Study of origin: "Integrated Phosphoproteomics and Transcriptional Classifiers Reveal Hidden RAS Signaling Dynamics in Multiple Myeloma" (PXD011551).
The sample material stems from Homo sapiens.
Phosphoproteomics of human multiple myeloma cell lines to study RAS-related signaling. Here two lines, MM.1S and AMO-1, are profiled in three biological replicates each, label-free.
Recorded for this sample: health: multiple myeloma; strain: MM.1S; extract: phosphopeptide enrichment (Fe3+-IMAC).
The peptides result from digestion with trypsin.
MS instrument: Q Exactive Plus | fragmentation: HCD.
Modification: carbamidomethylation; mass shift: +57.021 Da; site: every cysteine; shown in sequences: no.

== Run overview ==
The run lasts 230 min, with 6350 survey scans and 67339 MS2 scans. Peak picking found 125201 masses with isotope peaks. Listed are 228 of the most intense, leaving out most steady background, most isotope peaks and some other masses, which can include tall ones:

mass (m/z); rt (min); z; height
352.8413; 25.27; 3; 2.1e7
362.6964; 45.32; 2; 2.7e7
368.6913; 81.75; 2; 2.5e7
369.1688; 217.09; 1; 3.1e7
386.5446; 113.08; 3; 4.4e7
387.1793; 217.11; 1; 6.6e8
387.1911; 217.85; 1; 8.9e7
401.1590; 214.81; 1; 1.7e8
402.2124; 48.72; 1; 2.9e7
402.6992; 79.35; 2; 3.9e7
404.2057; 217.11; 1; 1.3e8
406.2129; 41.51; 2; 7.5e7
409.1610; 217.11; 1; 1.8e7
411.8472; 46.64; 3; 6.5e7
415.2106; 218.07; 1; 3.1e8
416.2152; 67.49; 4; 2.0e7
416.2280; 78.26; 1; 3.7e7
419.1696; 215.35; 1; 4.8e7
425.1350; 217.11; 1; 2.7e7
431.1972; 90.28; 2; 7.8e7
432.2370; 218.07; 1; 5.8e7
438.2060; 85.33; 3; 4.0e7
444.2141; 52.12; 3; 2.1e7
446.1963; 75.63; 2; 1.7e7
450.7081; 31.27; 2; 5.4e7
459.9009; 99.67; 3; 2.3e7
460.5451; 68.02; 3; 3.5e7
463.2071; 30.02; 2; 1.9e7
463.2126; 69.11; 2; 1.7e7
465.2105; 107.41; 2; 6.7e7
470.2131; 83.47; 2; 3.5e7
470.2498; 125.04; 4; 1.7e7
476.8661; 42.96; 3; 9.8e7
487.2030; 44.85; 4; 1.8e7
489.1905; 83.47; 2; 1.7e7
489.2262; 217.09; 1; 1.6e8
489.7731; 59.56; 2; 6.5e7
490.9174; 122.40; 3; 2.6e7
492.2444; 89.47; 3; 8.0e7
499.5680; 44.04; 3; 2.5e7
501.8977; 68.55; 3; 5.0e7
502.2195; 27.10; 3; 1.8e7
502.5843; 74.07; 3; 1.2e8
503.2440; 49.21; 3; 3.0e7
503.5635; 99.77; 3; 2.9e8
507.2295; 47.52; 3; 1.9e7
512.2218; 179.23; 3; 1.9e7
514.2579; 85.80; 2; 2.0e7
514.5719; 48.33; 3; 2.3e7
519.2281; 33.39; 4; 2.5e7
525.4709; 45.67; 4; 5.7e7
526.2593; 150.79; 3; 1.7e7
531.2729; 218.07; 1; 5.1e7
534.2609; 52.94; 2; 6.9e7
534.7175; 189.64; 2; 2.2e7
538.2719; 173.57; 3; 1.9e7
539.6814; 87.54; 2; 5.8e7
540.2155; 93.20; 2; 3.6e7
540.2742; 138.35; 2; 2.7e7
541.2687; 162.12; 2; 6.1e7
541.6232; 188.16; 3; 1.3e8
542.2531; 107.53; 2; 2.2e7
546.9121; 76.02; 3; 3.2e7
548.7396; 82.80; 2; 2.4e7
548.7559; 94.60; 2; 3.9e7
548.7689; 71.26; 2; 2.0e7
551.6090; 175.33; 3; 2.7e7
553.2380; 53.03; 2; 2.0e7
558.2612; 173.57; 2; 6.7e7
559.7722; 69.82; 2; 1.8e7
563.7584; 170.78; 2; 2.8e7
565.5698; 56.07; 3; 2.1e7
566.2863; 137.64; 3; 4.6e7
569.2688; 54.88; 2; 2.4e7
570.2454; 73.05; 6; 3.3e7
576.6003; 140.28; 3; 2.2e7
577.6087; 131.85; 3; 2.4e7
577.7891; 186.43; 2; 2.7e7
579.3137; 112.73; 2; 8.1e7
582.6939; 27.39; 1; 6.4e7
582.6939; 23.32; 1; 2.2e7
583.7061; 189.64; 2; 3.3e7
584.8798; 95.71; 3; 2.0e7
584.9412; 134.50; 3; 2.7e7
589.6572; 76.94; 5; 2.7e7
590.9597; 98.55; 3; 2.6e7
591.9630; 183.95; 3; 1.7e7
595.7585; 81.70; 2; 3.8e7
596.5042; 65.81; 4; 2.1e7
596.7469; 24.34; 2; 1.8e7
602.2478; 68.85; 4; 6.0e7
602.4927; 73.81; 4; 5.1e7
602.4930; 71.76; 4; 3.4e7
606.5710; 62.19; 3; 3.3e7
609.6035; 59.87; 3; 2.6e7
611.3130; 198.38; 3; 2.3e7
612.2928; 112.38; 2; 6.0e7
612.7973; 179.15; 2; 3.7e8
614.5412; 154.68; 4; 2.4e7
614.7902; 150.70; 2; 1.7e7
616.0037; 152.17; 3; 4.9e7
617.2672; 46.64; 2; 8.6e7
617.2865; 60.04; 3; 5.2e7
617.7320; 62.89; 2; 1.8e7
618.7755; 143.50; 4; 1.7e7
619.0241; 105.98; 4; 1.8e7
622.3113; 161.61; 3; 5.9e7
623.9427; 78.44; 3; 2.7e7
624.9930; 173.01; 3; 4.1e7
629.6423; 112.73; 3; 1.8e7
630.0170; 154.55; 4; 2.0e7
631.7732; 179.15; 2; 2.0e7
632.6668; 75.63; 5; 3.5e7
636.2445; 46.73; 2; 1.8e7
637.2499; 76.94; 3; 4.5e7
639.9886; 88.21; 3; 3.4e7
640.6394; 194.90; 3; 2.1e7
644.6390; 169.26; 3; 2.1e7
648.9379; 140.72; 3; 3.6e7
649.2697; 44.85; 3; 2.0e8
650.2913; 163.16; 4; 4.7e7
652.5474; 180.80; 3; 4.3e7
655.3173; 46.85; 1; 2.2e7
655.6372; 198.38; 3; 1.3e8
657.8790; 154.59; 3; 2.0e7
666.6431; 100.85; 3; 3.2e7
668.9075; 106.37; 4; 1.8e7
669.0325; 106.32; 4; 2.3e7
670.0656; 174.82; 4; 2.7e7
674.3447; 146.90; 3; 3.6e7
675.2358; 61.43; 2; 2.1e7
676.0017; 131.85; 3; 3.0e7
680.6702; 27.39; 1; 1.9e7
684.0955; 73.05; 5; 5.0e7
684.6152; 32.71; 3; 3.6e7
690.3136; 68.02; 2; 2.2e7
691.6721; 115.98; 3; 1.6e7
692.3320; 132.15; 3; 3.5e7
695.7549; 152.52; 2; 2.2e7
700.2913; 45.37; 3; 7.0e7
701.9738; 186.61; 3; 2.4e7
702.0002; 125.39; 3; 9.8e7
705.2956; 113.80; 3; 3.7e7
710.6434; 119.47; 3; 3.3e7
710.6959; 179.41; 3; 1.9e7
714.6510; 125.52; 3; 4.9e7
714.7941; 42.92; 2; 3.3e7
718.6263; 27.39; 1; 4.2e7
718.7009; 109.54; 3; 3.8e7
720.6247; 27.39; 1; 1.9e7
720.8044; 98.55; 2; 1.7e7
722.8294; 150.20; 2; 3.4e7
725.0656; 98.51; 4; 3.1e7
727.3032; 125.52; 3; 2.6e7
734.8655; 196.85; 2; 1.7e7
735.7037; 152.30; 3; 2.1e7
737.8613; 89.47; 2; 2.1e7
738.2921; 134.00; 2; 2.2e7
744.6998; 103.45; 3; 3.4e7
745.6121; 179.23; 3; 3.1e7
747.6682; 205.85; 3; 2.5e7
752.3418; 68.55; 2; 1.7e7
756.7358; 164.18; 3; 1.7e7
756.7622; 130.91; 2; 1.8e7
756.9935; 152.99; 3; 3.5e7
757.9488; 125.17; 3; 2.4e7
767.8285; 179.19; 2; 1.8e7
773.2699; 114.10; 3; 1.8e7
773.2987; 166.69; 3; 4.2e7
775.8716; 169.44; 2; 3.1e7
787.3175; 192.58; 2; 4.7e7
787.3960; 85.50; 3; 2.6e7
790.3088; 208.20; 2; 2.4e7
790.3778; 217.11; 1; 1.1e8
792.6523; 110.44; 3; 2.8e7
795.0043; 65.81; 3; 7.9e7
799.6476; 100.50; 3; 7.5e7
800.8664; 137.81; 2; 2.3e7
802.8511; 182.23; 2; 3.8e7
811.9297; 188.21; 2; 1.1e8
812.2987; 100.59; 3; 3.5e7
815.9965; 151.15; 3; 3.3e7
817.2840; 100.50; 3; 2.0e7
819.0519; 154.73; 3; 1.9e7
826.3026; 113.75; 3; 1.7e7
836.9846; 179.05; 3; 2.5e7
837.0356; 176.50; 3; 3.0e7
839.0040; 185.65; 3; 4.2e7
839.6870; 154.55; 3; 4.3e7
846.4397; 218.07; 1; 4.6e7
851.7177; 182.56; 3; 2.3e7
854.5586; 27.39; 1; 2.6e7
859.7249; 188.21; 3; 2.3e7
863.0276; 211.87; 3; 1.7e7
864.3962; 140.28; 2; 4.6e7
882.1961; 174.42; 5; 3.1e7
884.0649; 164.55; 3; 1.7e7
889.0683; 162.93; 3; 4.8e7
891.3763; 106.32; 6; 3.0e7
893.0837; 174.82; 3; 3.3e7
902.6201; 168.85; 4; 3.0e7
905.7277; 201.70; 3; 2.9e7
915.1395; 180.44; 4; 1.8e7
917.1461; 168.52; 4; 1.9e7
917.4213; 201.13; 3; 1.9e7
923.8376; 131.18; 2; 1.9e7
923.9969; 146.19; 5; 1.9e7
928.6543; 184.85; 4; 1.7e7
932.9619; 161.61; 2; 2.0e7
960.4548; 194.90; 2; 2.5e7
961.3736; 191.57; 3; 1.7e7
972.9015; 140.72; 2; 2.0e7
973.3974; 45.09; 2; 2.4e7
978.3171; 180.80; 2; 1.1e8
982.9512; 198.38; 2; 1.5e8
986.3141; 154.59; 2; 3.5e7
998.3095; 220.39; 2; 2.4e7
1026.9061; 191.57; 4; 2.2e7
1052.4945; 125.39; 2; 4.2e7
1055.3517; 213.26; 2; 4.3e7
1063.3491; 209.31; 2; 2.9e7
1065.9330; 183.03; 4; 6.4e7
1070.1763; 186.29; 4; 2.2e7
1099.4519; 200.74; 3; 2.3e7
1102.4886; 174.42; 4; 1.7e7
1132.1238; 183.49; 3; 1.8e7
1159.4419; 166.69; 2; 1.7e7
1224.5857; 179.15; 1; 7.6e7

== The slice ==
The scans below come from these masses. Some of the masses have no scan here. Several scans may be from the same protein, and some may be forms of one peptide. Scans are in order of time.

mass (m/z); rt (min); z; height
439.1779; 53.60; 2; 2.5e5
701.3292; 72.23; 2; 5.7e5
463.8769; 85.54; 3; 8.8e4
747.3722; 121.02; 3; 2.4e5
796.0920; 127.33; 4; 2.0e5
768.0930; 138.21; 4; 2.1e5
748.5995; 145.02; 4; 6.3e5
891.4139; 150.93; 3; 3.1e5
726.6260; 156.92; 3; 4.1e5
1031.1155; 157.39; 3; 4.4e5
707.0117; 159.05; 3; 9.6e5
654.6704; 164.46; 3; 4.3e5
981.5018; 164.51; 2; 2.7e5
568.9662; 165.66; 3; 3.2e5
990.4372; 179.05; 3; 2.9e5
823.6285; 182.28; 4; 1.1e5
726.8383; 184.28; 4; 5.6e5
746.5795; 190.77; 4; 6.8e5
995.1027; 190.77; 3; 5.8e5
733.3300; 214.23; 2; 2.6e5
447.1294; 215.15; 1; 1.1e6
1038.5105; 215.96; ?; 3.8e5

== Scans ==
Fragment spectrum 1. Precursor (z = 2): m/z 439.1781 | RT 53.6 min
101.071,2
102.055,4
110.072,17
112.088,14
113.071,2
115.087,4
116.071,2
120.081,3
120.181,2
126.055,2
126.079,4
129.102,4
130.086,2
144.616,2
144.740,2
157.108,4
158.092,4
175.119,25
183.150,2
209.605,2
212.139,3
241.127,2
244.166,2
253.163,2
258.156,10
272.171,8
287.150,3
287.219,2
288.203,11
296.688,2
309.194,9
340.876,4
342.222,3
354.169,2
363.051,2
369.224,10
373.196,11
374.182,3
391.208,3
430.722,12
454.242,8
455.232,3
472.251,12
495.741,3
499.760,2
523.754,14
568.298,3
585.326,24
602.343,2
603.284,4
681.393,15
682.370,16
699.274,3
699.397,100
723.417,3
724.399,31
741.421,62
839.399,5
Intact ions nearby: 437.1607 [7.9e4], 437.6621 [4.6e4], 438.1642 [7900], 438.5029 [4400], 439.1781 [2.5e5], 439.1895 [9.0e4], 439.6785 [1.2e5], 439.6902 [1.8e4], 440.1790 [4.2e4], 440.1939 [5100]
First choice: none found

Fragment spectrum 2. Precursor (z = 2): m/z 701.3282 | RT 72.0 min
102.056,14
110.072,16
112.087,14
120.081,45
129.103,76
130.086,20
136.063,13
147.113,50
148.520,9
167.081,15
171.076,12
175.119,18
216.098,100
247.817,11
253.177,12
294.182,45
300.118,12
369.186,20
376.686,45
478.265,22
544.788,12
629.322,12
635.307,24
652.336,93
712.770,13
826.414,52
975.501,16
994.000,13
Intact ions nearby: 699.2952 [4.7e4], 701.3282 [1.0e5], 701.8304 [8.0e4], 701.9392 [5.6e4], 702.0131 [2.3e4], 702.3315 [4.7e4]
First choice: TNLSGRQS[Phospho]PSFK (confidence 65%); alternatively TNLS[Phospho]GRQSPSFK (confidence 20%)
Protein: Serine/threonine-protein phosphatase 4 regulatory subunit 3A (PPP4R3A, Q6IN85)
Identified fragments (first sequence): y(1) +K = 147.113, y(2) +F = 294.182, y(4) +PS = 478.265, b(2) +TN = 216.098, y(1)-H2O = 129.103, y(1)-NH3 = 130.086, y(9)-H3PO4 = 975.501, y(10)-H3PO4^2+ = 544.788, b(8)-H3PO4 = 826.414, p-H3PO4^2+ = 652.336, immonium R-NH3 = 112.087, immonium F = 120.081

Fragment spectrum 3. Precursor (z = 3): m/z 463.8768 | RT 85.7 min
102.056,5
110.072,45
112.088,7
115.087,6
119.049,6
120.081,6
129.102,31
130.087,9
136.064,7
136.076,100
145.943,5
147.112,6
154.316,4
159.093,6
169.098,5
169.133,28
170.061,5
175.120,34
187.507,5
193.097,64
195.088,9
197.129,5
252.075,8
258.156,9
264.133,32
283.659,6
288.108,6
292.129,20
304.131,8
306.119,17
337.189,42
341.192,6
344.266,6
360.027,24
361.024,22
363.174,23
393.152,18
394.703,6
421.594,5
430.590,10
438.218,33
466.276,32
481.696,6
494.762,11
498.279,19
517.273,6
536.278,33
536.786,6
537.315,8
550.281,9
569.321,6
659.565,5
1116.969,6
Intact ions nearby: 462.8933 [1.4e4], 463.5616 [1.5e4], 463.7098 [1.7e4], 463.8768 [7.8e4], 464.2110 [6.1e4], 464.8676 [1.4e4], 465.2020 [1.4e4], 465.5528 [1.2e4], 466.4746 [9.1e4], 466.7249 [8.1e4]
First choice: GYT[Phospho]ISDSAPSRR (confidence 99%)
Protein: Tuberin (TSC2, P49815)
Identified fragments: y(1) +R = 175.120, y(4)^2+ +PSR = 258.156, y(6)^2+ +SA = 337.189, y(7)^2+ +D = 394.703, y(8)^2+ +S = 438.218, y(9)^2+ +I = 494.762, y(4)-NH3 = 498.279, y(5)-NH3 = 569.321, y(10)-H3PO4^2+ = 536.278, b(3)-H3PO4 = 304.131, a(2) = 193.097, internal AP = 169.098, internal PSR = 341.192, immonium R-NH3 = 112.088, immonium Y = 136.076

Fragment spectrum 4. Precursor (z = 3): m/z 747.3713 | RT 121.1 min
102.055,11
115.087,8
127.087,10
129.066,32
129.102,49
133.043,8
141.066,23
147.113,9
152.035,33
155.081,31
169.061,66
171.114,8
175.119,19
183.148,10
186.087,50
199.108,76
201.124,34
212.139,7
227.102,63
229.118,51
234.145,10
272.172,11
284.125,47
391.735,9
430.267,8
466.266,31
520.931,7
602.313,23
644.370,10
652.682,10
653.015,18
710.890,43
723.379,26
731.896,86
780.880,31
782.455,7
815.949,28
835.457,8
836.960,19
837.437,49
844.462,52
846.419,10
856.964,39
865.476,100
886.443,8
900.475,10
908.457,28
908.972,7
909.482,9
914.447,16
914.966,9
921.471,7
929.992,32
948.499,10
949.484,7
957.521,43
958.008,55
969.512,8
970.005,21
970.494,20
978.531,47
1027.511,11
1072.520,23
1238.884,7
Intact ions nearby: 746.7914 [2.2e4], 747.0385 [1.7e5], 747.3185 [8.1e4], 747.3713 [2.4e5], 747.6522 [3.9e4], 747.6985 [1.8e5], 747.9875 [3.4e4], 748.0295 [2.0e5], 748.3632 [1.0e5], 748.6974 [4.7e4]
First choice: GQPEGPLPSSSPRS[Phospho]PSGLRPR via the M+1 peak (confidence 50%); alternatively GQPEGPLPSSS[Phospho]PRSPSGLRPR via the M+1 peak (confidence 15%); alternatively GQPEGPLPSS[Phospho]SPRSPSGLRPR via the M+1 peak (confidence 10%); alternatively GQPEGPLPS[Phospho]SSPRSPSGLRPR via the M+1 peak (confidence 5%); alternatively something unlisted (confidence 20%)
Protein: Tuberin (TSC2, P49815)
Identified fragments (first sequence): y(1) +R = 175.119, y(2) +P = 272.172, y(7) = 782.455, y(7)^2+ = 391.735, y(14)^2+ = 780.880, y(15)^2+ +L = 837.437, y(19)^2+ = 1027.511, b(2) +GQ = 186.087, y(14)-H3PO4^2+ = 731.896, y(16)-H3PO4^2+ = 836.960, y(17)-H3PO4^2+ = 865.476, y(18)-H3PO4^2+ = 929.992, y(19)-H3PO4^2+ = 978.531, b(2)-NH3 = 169.061, internal PEG = 284.125, immonium E = 102.055

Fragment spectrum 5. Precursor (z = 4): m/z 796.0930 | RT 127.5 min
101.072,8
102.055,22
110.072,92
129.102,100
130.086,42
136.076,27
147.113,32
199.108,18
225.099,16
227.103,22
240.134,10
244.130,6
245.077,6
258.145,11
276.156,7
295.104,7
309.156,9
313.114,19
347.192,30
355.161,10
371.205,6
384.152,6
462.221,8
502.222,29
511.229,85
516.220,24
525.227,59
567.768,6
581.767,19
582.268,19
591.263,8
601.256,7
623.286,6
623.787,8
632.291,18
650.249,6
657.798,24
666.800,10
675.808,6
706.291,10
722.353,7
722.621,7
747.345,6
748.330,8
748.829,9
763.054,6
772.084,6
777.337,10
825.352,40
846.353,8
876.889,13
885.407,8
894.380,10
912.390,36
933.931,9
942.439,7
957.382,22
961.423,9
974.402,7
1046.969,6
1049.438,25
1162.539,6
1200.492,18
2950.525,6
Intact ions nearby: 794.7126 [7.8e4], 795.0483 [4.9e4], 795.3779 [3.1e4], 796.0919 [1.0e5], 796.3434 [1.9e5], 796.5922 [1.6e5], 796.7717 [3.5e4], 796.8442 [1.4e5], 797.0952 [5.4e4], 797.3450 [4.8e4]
First choice: YNRDFESHITSYKQNPEQS[Phospho]ADEDAEK (confidence 99%)
Protein: Eukaryotic translation initiation factor 3 subunit C-like protein (EIF3CL, B5ME19) (or a close relative)
Identified fragments: y(1) +K = 147.113, y(2) +E = 276.156, y(3) +A = 347.192, y(4) +D = 462.221, y(5) +E = 591.263, y(6) +D = 706.291, b(6) = 825.352, b(7) +S = 912.390, b(8) +H = 1049.438, b(8)^2+ = 525.227, b(9) +I = 1162.539, b(9)^2+ = 581.767, b(10)^2+ +T = 632.291, b(11)^2+ +S = 675.808, b(14)^2+ +YKQ = 885.407, b(15)^2+ +N = 942.439, y(1)-H2O = 129.102, y(1)-NH3 = 130.086, y(2)-H2O = 258.145, y(8)-H3PO4 = 846.353, y(9)-H3PO4 = 974.402, y(11)-H3PO4 = 1200.492, y(17)-H3PO4^2+ = 961.423, b(7)-H2O = 894.380, b(8)-H2O^2+ = 516.220, b(10)-H2O^2+ = 623.286, b(11)-H2O^2+ = 666.800, b(12)-H2O^2+ = 748.330, b(12)-NH3^2+ = 748.829, b(15)-NH3^2+ = 933.931, b(17)-NH3^2+ = 1046.969, internal PE-CO = 199.108, internal SH = 225.099, internal PE = 227.103, internal DE = 245.077, internal PEQ = 355.161, internal KQN = 371.205, immonium Q = 101.072, immonium E = 102.055, immonium H = 110.072, immonium Y = 136.076, b(9)^2+ M+1 = 582.268, b(10)-H2O^2+ M+1 = 623.787

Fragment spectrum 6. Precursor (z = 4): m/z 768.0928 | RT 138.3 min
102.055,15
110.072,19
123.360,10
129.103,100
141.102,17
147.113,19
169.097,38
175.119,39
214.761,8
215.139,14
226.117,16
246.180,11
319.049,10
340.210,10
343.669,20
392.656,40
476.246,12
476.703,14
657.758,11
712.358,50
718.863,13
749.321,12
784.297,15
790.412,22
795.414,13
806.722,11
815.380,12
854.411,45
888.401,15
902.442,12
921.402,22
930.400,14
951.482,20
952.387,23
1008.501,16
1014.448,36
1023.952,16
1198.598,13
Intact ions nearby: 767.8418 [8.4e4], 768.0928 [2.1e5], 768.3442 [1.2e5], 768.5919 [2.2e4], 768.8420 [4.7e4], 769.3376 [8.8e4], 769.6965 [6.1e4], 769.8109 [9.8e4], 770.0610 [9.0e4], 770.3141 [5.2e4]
First choice: unknown

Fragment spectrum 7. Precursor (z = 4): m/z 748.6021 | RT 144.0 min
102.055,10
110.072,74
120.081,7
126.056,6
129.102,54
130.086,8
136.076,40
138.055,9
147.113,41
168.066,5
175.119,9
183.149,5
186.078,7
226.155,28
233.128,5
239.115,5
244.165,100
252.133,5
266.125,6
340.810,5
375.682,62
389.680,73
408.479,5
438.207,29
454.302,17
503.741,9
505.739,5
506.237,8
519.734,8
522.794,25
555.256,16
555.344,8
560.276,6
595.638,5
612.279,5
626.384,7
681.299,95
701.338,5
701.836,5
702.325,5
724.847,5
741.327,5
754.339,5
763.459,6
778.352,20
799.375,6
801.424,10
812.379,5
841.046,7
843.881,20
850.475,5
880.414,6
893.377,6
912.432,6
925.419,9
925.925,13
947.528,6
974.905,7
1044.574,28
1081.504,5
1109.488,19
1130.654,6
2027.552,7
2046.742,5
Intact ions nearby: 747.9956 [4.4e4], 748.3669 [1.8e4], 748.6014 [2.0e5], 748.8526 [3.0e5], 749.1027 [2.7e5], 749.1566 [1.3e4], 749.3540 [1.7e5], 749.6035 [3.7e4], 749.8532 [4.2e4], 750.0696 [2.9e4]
First choice: YREYS[Phospho]PPYAPSHQQYPPSHATPLPK (confidence 99%)
Protein: Zinc finger CCCH domain-containing protein 4 (ZC3H4, Q9UPT8)
Identified fragments: y(1) +K = 147.113, y(2) +P = 244.165, y(4) +PL = 454.302, y(5) +T = 555.344, y(6) +A = 626.384, y(8) +SH = 850.475, y(9) +P = 947.528, y(10) +P = 1044.574, y(10)^2+ = 522.794, y(16)^3+ = 595.638, b(4) = 612.279, y(1)-H2O = 129.102, y(1)-NH3 = 130.086, y(2)-H2O = 226.155, b(5)-H3PO4 = 681.299, b(6)-H3PO4 = 778.352, b(6)-H3PO4^2+ = 389.680, b(7)-H3PO4^2+ = 438.207, b(8)-H3PO4^2+ = 519.734, b(9)-H3PO4 = 1109.488, b(9)-H3PO4^2+ = 555.256, b(14)-H3PO4^2+ = 843.881, b(15)-H3PO4^2+ = 925.419, internal HQ = 266.125, internal PSHQQY = 741.327, immonium E = 102.055, immonium H = 110.072, immonium Y = 136.076, b(15)-H3PO4^2+ M+1 = 925.925

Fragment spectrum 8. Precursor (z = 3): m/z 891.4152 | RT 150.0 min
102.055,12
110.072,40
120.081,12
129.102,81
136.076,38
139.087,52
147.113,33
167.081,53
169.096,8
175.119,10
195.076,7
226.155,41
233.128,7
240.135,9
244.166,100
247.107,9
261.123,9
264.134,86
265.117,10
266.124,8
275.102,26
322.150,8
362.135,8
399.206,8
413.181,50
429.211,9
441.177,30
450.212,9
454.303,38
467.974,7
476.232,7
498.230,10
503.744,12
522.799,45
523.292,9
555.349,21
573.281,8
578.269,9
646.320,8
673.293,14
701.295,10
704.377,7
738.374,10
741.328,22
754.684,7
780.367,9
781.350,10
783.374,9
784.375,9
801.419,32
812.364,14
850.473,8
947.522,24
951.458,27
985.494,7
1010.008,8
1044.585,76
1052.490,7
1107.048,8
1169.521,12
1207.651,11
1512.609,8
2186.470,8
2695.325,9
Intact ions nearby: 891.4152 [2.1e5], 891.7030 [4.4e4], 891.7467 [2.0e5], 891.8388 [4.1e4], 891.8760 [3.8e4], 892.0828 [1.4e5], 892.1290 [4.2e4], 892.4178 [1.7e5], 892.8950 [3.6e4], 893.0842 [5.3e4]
Against scan 7, the neutral mass is about 319.16 Da lighter. Shared peaks include that scan's y(1), y(2), y(4), y(5), y(8), y(9), y(10) and y(10)^2+.
First choice: EYS[Phospho]PPYAPSHQQYPPSHATPLPK (confidence 85%); alternatively something unlisted (confidence 15%)
Protein: Zinc finger CCCH domain-containing protein 4 (ZC3H4, Q9UPT8)
Identified fragments: y(1) +K = 147.113, y(2) +P = 244.166, y(4) +PL = 454.303, y(5) +T = 555.349, y(8) +SHA = 850.473, y(9) +P = 947.522, y(10) +P = 1044.585, y(10)^2+ = 522.799, y(11) +Y = 1207.651, y(18)^2+ = 1010.008, y(20)^2+ +PP = 1107.048, y(20)^3+ = 738.374, y(1)-H2O = 129.102, y(2)-H2O = 226.155, b(2)-H2O = 275.102, b(3)-H3PO4 = 362.135, a(1) = 102.055, a(2) = 265.117, internal PSH = 322.150, internal PPYA = 429.211, internal PSHQ = 450.212, internal PSHQQ = 578.269, internal PSHQQY = 741.328, immonium H = 110.072, immonium Y = 136.076

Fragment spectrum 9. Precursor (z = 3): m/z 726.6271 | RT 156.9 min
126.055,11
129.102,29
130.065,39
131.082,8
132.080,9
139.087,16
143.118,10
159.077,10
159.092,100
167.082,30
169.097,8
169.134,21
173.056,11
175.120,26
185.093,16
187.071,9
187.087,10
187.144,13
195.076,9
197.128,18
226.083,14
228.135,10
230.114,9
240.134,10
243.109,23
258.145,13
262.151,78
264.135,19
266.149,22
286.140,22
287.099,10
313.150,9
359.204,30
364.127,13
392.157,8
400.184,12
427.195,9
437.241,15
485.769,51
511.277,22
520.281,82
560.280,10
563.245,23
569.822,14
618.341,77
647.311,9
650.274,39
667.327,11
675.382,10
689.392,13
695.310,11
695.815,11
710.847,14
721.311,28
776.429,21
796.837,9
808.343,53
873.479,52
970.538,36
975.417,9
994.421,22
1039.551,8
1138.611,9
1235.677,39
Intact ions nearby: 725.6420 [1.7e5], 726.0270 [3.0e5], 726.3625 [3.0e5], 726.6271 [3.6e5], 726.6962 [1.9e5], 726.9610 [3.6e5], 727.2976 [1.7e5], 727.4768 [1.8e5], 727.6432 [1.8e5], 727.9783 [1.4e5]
First choice: S[Phospho]QSGTLDGESAAWSASGEDSR (confidence 60%); alternatively SQSGTLDGES[Phospho]AAWSASGEDSR (confidence 15%); alternatively SQS[Phospho]GTLDGESAAWSASGEDSR (confidence 10%); alternatively SQSGT[Phospho]LDGESAAWSASGEDSR (confidence 5%)
Protein: Tuberin (TSC2, P49815)
Identified fragments (first sequence): y(1) +R = 175.120, y(2) +S = 262.151, y(5) +GED = 563.245, y(6) +S = 650.274, y(7) +A = 721.311, y(8) +S = 808.343, y(9) +W = 994.421, internal SAA = 230.114, internal LDG = 286.140, immonium W = 159.092

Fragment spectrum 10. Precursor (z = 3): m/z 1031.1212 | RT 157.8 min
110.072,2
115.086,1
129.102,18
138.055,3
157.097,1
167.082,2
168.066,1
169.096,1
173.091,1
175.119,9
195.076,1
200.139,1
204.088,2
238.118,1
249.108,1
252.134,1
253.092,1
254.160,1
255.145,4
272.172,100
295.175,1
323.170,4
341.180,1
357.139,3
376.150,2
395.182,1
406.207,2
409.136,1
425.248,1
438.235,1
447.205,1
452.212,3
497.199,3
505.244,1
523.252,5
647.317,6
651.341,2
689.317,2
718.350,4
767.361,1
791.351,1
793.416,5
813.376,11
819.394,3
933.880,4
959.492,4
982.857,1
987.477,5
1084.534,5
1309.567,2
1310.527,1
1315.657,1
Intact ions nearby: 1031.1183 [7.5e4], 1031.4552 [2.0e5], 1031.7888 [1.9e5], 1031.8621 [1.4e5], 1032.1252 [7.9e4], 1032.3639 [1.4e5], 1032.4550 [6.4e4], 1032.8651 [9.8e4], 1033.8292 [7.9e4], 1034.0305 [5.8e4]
First choice: AAKPGPAEAPS[Phospho]PTASPSGDAS[Phospho]PPATAPYDPR (confidence 50%); alternatively AAKPGPAEAPSPTAS[Phospho]PSGDAS[Phospho]PPATAPYDPR (confidence 25%); alternatively something unlisted (confidence 25%)
Protein: Zinc finger CCCH domain-containing protein 4 (ZC3H4, Q9UPT8), if the peptide is right
Identified fragments (first sequence): y(1) +R = 175.119, y(2) +P = 272.172, y(5) +PYD = 647.317, y(6) +A = 718.350, y(7) +T = 819.394, y(9) +PA = 987.477, y(10) +P = 1084.534, b(5) = 425.248, b(9) = 793.416, y(2)-H2O = 254.160, y(2)-NH3 = 255.145, b(11)-H3PO4 = 959.492, b(14)-NH3 = 1309.567, b(15)-H3PO4 = 1315.657, a(2) = 115.086, internal PA = 169.096, internal TA = 173.091, internal AK = 200.139, internal PGP = 252.134, internal PGPA = 323.170, internal PATA = 341.180, internal PSGD = 357.139, internal PYD = 376.150, internal PPATA = 438.235, internal PGPAE = 452.212, internal PGPAEA = 523.252

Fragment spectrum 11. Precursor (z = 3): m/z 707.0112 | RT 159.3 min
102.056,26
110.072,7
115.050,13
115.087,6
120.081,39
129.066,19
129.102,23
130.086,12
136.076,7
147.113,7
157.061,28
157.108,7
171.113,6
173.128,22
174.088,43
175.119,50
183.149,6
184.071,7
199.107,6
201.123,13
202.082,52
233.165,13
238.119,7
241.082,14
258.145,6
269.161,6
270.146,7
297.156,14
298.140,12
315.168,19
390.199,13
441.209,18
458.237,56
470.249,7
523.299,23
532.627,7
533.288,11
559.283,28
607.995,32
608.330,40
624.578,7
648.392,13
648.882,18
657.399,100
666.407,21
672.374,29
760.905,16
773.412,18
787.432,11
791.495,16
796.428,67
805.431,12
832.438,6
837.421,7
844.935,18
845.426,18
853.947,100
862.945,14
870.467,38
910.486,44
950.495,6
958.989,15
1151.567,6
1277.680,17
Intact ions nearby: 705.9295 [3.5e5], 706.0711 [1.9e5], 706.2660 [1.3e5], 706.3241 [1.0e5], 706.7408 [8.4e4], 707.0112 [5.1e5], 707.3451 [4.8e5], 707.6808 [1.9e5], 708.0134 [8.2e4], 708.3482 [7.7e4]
First choice: NSLDASRPAGLS[Phospho]PTLTPGER (confidence 95%)
Protein: Transcription cofactor vestigial-like protein 4 (VGLL4, Q14135)
Identified fragments: y(1) +R = 175.119, y(4) +PGE = 458.237, y(5) +T = 559.283, y(6) +L = 672.374, y(7) +T = 773.412, y(8) +P = 870.467, y(16)^2+ = 845.426, b(2) +NS = 202.082, b(3) +L = 315.168, y(1)-H2O = 157.108, y(4)-NH3 = 441.209, y(9)-H3PO4^2+ = 470.249, y(13)-H3PO4 = 1277.680, y(15)-H3PO4^2+ = 760.905, y(16)-H3PO4^2+ = 796.428, y(17)-H3PO4^2+ = 853.947, y(18)-H3PO4^2+ = 910.486, b(2)-H2O = 184.071, b(3)-H2O = 297.156, b(3)-NH3 = 298.140, b(12)-H3PO4 = 1151.567, a(2) = 174.088, internal AG = 129.066, internal GL = 171.113, internal SL-CO = 173.128, internal PT = 199.107, internal SL = 201.123, immonium E = 102.056

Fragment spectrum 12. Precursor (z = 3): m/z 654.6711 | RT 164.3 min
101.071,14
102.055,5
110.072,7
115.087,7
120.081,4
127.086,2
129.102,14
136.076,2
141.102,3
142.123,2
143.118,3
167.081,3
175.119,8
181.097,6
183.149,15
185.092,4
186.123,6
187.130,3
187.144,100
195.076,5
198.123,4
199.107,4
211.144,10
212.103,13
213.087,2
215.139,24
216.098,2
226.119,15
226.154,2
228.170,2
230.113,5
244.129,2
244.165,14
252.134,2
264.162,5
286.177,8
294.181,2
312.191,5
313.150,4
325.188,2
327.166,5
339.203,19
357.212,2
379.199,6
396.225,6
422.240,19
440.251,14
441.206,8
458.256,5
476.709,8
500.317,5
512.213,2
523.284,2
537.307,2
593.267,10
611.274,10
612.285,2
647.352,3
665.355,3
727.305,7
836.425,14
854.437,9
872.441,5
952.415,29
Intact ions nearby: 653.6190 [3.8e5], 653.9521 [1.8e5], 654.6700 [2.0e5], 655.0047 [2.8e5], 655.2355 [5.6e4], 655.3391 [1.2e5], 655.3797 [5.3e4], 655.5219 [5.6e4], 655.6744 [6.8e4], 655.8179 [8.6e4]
First choice: TIAATPIQTLPQSQST[Phospho]PK (confidence 65%); alternatively TIAATPIQTLPQSQS[Phospho]TPK (confidence 35%)
Protein: POU domain, class 2, transcription factor 1 (POU2F1, P14859)
Identified fragments (first sequence): y(2) +PK = 244.165, y(4) +ST[Phospho] = 512.213, y(6) +SQ = 727.305, y(8) +PQ = 952.415, y(8)^2+ = 476.709, b(2) +TI = 215.139, b(3) +A = 286.177, b(4) +A = 357.212, b(5) +T = 458.256, y(1)-H2O = 129.102, y(2)-H2O = 226.154, y(7)-H3PO4^2+ = 379.199, y(8)-H3PO4 = 854.437, b(4)-H2O = 339.203, b(5)-H2O = 440.251, b(6)-H2O = 537.307, a(2) = 187.144, internal TP-H2O = 181.097, internal PI-CO = 183.149, internal PQ-CO = 198.123, internal TP = 199.107, internal PI = 211.144, internal QT-H2O = 212.103, internal QS = 216.098, internal PQ = 226.119, internal QT = 230.113, internal AAT = 244.129, internal TPI-H2O = 294.181, internal TPI = 312.191, internal PQS = 313.150, internal PQSQ = 441.206, immonium Q = 101.071

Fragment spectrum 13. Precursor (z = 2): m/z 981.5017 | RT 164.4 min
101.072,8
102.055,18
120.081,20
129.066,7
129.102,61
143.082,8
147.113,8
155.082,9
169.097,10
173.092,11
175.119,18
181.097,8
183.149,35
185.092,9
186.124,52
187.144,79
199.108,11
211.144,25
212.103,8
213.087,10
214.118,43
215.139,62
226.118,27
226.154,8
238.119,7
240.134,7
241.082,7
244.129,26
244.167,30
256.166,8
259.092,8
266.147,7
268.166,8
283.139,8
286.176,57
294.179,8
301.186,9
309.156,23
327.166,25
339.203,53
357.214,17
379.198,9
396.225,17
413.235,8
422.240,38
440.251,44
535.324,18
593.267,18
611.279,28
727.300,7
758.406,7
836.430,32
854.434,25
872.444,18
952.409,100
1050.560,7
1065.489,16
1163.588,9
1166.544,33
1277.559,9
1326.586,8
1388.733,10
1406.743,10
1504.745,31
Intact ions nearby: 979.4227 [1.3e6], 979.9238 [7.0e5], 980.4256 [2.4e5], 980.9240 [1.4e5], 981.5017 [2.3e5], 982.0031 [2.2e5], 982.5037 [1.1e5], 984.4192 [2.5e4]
First choice: TIAATPIQTLPQSQST[Phospho]PK (confidence 60%); alternatively TIAATPIQTLPQSQS[Phospho]TPK (confidence 30%); alternatively TIAATPIQTLPQS[Phospho]QSTPK (confidence 10%)
Protein: POU domain, class 2, transcription factor 1 (POU2F1, P14859)
Identified fragments (first sequence): y(1) +K = 147.113, y(2) +P = 244.167, y(6) = 727.300, y(8) +PQ = 952.409, y(9) +L = 1065.489, y(10) +T = 1166.544, y(13) +PIQ = 1504.745, b(2) +TI = 215.139, b(3) +A = 286.176, b(4) +A = 357.214, y(1)-H2O = 129.102, y(2)-H2O = 226.154, y(8)-H3PO4 = 854.434, y(11)-NH3 = 1277.559, y(13)-H3PO4 = 1406.743, b(3)-H2O = 268.166, b(4)-H2O = 339.203, b(5)-H2O = 440.251, a(2) = 187.144, internal AA = 143.082, internal AT-H2O = 155.082, internal AT = 173.092, internal TP-H2O = 181.097, internal PI-CO = 183.149, internal TP = 199.108, internal PI = 211.144, internal PQ = 226.118, internal AAT = 244.129, internal IAA = 256.166, immonium Q = 101.072

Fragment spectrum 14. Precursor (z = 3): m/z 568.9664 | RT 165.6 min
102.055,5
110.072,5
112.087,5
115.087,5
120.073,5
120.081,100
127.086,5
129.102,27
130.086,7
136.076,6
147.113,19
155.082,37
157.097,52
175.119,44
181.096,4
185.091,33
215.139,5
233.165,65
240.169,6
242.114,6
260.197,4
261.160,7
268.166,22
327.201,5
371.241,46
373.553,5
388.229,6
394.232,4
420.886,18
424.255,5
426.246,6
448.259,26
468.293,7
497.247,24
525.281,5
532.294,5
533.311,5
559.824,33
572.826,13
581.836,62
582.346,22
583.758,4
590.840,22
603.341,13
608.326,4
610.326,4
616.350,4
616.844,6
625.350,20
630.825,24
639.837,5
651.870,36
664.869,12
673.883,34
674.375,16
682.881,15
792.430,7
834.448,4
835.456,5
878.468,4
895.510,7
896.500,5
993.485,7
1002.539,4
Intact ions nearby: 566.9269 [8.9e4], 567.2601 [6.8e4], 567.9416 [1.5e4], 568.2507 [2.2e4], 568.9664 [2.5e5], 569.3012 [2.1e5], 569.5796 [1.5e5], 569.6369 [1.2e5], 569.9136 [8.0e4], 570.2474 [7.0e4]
First choice: LFPSPGLPTRTS[Phospho]PVR (confidence 80%); alternatively LFPSPGLPTRT[Phospho]SPVR (confidence 10%); alternatively LFPSPGLPT[Phospho]RTSPVR (confidence 5%)
Protein: Patatin-like phospholipase domain-containing protein 6 (PNPLA6, Q8IY17)
Identified fragments (first sequence): y(1) +R = 175.119, y(3) +PV = 371.241, y(8) = 993.485, y(8)^2+ = 497.247, y(11)^2+ +PGL = 630.825, b(2) +LF = 261.160, y(8)-H3PO4 = 895.510, y(8)-H3PO4^2+ = 448.259, y(10)-H3PO4^2+ = 533.311, y(11)-H3PO4^2+ = 581.836, y(12)-H3PO4^2+ = 625.350, y(13)-H3PO4^2+ = 673.883, a(2) = 233.165, internal PG-CO = 127.086, internal PG = 155.082, internal PS-CO = 157.097, internal PS = 185.091, internal SPG = 242.114, internal PGL = 268.166, internal LPTR = 468.293, immonium R-NH3 = 112.087, immonium F = 120.081

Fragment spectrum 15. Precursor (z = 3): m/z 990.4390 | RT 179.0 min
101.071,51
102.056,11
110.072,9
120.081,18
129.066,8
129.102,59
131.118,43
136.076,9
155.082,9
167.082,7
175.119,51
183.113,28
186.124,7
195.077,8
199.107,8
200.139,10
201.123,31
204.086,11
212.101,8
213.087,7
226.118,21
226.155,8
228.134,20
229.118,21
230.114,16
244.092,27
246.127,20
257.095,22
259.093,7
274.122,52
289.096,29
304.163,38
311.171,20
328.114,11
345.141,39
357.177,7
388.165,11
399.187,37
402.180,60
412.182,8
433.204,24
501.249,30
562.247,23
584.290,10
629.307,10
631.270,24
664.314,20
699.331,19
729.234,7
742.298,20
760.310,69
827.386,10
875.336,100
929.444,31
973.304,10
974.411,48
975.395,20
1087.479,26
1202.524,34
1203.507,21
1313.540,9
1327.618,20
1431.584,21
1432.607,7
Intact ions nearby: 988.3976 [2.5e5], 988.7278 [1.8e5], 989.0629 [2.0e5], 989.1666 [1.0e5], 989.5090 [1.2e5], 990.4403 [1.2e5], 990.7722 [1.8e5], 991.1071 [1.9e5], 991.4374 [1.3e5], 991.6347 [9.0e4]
First choice: ICQVQGKDPSVDITQDLVDES[Phospho]EEER (confidence 99%)
Protein: Serine/threonine-protein phosphatase 4 regulatory subunit 3A (PPP4R3A, Q6IN85)
Identified fragments: y(1) +R = 175.119, y(2) +E = 304.163, y(3) +E = 433.204, y(4) +E = 562.247, y(5) +S[Phospho] = 729.234, y(7) +DE = 973.304, b(2) +IC = 274.122, b(3) +Q = 402.180, b(4) +V = 501.249, b(5) +Q = 629.307, b(8) +GKD = 929.444, b(12) = 1327.618, b(12)^2+ = 664.314, y(5)-H3PO4 = 631.270, y(6)-H3PO4 = 760.310, y(7)-H3PO4 = 875.336, y(8)-H3PO4 = 974.411, y(9)-H3PO4 = 1087.479, y(10)-H3PO4 = 1202.524, a(2) = 246.127, internal GK = 186.124, internal QV-CO = 200.139, internal DI-CO = 201.123, internal TQ-H2O = 212.101, internal DP = 213.087, internal QV = 228.134, internal DI = 229.118, internal TQ = 230.114, internal QD = 244.092, internal EE = 259.093, internal CQ = 289.096, internal TQD = 345.141, internal QDL = 357.177, internal CQV = 388.165, internal DPSV = 399.187, immonium Q = 101.071, immonium E = 102.056

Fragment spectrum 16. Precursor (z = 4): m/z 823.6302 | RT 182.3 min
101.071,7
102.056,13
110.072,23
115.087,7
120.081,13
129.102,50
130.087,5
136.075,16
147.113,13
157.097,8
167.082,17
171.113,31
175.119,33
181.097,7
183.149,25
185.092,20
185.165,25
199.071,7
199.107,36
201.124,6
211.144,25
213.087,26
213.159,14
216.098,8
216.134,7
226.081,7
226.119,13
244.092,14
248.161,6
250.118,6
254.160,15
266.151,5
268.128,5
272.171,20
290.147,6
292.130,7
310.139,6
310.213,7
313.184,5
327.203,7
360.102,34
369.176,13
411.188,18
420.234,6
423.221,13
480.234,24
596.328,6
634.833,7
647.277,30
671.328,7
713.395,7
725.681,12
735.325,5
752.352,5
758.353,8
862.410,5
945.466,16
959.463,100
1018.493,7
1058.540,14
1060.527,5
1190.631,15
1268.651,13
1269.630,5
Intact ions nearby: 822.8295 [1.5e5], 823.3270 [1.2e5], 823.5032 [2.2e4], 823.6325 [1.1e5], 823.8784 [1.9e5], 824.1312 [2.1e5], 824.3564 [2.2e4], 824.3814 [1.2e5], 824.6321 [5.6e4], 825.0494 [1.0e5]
First choice: TPSTPQSQHFYQMPT[Phospho]PDPLVPSKPMEDR (confidence 40%); alternatively TPST[Phospho]PQSQHFYQMPTPDPLVPSKPMEDR (confidence 20%); alternatively TPS[Phospho]TPQSQHFYQMPTPDPLVPSKPMEDR (confidence 10%); alternatively TPSTPQS[Phospho]QHFYQMPTPDPLVPSKPMEDR (confidence 10%); alternatively something unlisted (confidence 20%)
Protein: Mediator of RNA polymerase II transcription subunit 13 (MED13, Q9UHV7), if the peptide is right
Identified fragments (first sequence): y(1) +R = 175.119, y(2) +D = 290.147, y(5) +PME = 647.277, y(7) +SK = 862.410, y(8) +P = 959.463, y(8)^2+ = 480.234, y(9) +V = 1058.540, y(11) +PL = 1268.651, y(11)^2+ = 634.833, b(2) +TP = 199.107, y(6)-NH3 = 758.353, b(2)-H2O = 181.097, b(3)-H2O = 268.128, b(4)-H2O = 369.176, a(2) = 171.113, internal PS-CO = 157.097, internal PS-H2O = 167.082, internal PL-CO = 183.149, internal PS = 185.092, internal LV-CO = 185.165, internal PL = 211.144, internal PD = 213.087, internal LV = 213.159, internal QS = 216.098, internal SK = 216.134, internal PQ = 226.119, internal YQ = 292.130, internal PDP = 310.139, internal PLV = 310.213, internal PDPL = 423.221, immonium Q = 101.071, immonium E = 102.056, immonium H = 110.072, immonium F = 120.081, immonium Y = 136.075

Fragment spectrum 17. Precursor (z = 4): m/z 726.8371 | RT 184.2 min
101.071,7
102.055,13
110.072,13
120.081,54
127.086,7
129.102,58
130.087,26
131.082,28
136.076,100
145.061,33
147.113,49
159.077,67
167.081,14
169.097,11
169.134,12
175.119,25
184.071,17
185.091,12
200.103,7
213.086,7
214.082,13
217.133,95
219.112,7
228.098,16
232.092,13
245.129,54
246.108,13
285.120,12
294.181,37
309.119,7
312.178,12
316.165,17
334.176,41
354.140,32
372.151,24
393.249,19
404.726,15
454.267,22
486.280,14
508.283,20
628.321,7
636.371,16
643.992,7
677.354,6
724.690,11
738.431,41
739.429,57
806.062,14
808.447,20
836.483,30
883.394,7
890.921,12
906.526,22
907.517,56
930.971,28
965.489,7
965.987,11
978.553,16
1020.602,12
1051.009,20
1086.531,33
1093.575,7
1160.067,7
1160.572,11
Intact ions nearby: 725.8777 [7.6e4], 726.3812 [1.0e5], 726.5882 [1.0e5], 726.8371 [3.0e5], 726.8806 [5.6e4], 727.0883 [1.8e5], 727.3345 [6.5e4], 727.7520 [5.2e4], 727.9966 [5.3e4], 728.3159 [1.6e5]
First choice: TGSGSPFAGNS[Phospho]PAREGEQDAASLKDVFK via the M+1 peak (confidence 99%)
Protein: Zinc finger CCCH domain-containing protein 4 (ZC3H4, Q9UPT8)
Identified fragments: y(1) +K = 147.113, y(2) +F = 294.181, y(3) +V = 393.249, y(4) +D = 508.283, y(5) +K = 636.371, y(7) +SL = 836.483, y(8) +A = 907.517, y(8)^2+ = 454.267, y(9) +A = 978.553, y(10) +D = 1093.575, y(17)^2+ = 930.971, b(2) +TG = 159.077, b(3) +S = 246.108, y(1)-H2O = 129.102, y(1)-NH3 = 130.087, y(18)-H3PO4^2+ = 965.489, y(20)-H3PO4^2+ = 1051.009, y(21)-H3PO4^2+ = 1086.531, y(22)-H3PO4^2+ = 1160.067, b(3)-H2O = 228.098, b(4)-H2O = 285.120, b(5)-H2O = 372.151, a(2) = 131.082, internal GS = 145.061, internal SP-H2O = 167.081, internal PA = 169.097, internal SP = 185.091, internal SGS-H2O = 214.082, internal PF-CO = 217.133, internal FA = 219.112, internal SGS = 232.092, internal PF = 245.129, internal PFA = 316.165, immonium Q = 101.071, immonium E = 102.055, immonium F = 120.081, y(18)-H3PO4^2+ M+1 = 965.987, y(22)-H3PO4^2+ M+1 = 1160.572

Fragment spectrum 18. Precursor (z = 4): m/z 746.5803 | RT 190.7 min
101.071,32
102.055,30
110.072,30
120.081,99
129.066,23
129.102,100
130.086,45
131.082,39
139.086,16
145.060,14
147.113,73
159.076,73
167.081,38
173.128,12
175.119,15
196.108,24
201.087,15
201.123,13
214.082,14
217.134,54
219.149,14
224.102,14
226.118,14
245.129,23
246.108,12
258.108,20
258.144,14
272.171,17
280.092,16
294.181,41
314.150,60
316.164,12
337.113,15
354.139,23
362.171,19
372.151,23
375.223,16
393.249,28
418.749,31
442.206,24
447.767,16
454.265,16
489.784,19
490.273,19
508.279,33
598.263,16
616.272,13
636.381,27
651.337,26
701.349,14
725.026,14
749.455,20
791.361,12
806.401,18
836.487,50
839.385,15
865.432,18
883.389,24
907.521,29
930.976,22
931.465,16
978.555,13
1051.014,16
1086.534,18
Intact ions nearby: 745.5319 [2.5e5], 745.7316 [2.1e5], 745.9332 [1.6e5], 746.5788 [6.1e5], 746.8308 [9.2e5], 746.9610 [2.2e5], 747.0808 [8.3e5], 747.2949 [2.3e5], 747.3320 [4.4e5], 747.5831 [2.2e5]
First choice: TGSGS[Phospho]PFAGNS[Phospho]PAREGEQDAASLKDVFK (confidence 95%)
Protein: Zinc finger CCCH domain-containing protein 4 (ZC3H4, Q9UPT8)
Identified fragments: y(1) +K = 147.113, y(2) +F = 294.181, y(3) +V = 393.249, y(4) +D = 508.279, y(6) +LK = 749.455, y(7) +S = 836.487, y(7)^2+ = 418.749, y(8) +A = 907.521, y(8)^2+ = 454.265, y(9) +A = 978.555, y(9)^2+ = 489.784, y(17)^2+ = 930.976, b(2) +TG = 159.076, b(3) +S = 246.108, y(1)-H2O = 129.102, y(1)-NH3 = 130.086, y(20)-H3PO4^2+ = 1051.014, y(21)-H3PO4^2+ = 1086.534, b(5)-H3PO4 = 372.151, b(7)-H3PO4 = 616.272, a(2) = 131.082, internal AG = 129.066, internal GS = 145.060, internal SL-CO = 173.128, internal SL = 201.123, internal PF-CO = 217.134, internal PF = 245.129, internal EQ = 258.108, internal PFA = 316.164, internal DVF = 362.171, immonium Q = 101.071, immonium E = 102.055, immonium F = 120.081

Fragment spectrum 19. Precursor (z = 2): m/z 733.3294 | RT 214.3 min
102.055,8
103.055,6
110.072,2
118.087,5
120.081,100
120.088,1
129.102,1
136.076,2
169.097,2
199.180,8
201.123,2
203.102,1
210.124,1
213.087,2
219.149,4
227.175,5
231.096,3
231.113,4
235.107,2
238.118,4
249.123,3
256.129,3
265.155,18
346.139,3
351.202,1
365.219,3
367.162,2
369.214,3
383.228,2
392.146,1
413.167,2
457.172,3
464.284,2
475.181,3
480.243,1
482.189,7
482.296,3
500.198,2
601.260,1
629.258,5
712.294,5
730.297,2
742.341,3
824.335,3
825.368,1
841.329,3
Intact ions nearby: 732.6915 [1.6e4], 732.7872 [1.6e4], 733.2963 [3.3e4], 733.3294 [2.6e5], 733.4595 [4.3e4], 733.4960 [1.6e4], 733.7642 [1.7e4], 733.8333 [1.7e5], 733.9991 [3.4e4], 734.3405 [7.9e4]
First choice: LISS[Phospho]VEDFTEFV (confidence 60%); alternatively LIS[Phospho]SVEDFTEFV (confidence 35%); alternatively LISSVEDFT[Phospho]EFV (confidence 5%)
Protein: Tuberin (TSC2, P49815)
Identified fragments (first sequence): y(1) +V = 118.087, y(2) +F = 265.155, b(2) +LI = 227.175, b(7) = 824.335, b(4)-H3PO4 = 383.228, b(5)-H3PO4 = 482.296, a(2) = 199.180, internal IS = 201.123, internal TE-CO = 203.102, internal TE-H2O = 213.087, internal TE = 231.096, internal FT-H2O = 231.113, internal FT = 249.123, internal EDF = 392.146, immonium E = 102.055, immonium F = 120.081

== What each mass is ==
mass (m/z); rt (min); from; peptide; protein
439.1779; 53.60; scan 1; not assigned; -
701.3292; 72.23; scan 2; TNLSGRQS[Phospho]PSFK (site uncertain); PPP4R3A
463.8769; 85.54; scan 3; GYT[Phospho]ISDSAPSRR; TSC2
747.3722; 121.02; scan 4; GQPEGPLPSSSPRS[Phospho]PSGLRPR via the M+1 peak (site uncertain); TSC2
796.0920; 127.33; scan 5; YNRDFESHITSYKQNPEQS[Phospho]ADEDAEK; EIF3CL (or a close relative)
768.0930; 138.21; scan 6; not assigned; -
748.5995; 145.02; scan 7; YREYS[Phospho]PPYAPSHQQYPPSHATPLPK; ZC3H4
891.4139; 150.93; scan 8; EYS[Phospho]PPYAPSHQQYPPSHATPLPK; ZC3H4
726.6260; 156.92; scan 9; S[Phospho]QSGTLDGESAAWSASGEDSR (site uncertain); TSC2
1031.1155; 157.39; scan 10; AAKPGPAEAPS[Phospho]PTASPSGDAS[Phospho]PPATAPYDPR (only a guess); ZC3H4, if the peptide is right
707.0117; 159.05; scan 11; NSLDASRPAGLS[Phospho]PTLTPGER; VGLL4
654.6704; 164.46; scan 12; TIAATPIQTLPQSQST[Phospho]PK (site uncertain); POU2F1
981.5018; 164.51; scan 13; TIAATPIQTLPQSQST[Phospho]PK (site uncertain); POU2F1
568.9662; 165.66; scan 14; LFPSPGLPTRTS[Phospho]PVR (site uncertain); PNPLA6
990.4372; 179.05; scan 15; ICQVQGKDPSVDITQDLVDES[Phospho]EEER; PPP4R3A
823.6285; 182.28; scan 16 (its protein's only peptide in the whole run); TPSTPQSQHFYQMPT[Phospho]PDPLVPSKPMEDR (only a guess); MED13, if the peptide is right (rests on one peptide)
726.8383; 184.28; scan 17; TGSGSPFAGNS[Phospho]PAREGEQDAASLKDVFK via the M+1 peak; ZC3H4
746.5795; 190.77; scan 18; TGSGS[Phospho]PFAGNS[Phospho]PAREGEQDAASLKDVFK; ZC3H4
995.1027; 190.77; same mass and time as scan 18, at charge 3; TGSGS[Phospho]PFAGNS[Phospho]PAREGEQDAASLKDVFK; ZC3H4
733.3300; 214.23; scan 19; LISS[Phospho]VEDFTEFV (site uncertain); TSC2
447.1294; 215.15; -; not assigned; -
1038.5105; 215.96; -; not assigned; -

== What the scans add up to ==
- Scans 2 and 15: 2 peptides of Serine/threonine-protein phosphatase 4 regulatory subunit 3A (PPP4R3A, Q6IN85). These scans cover residues 97-121 and 734-745 of its 833 residues.
- Scans 3, 4, 9 and 19: 4 peptides of Tuberin (TSC2, P49815). These scans cover residues 1418-1471 and 1796-1807 of its 1807 residues.
- Scans 7, 8, 17 and 18: 3 peptides of Zinc finger CCCH domain-containing protein 4 (ZC3H4, Q9UPT8). These scans cover residues 155-179 and 1265-1292 of its 1303 residues. Scan 10 may belong here too.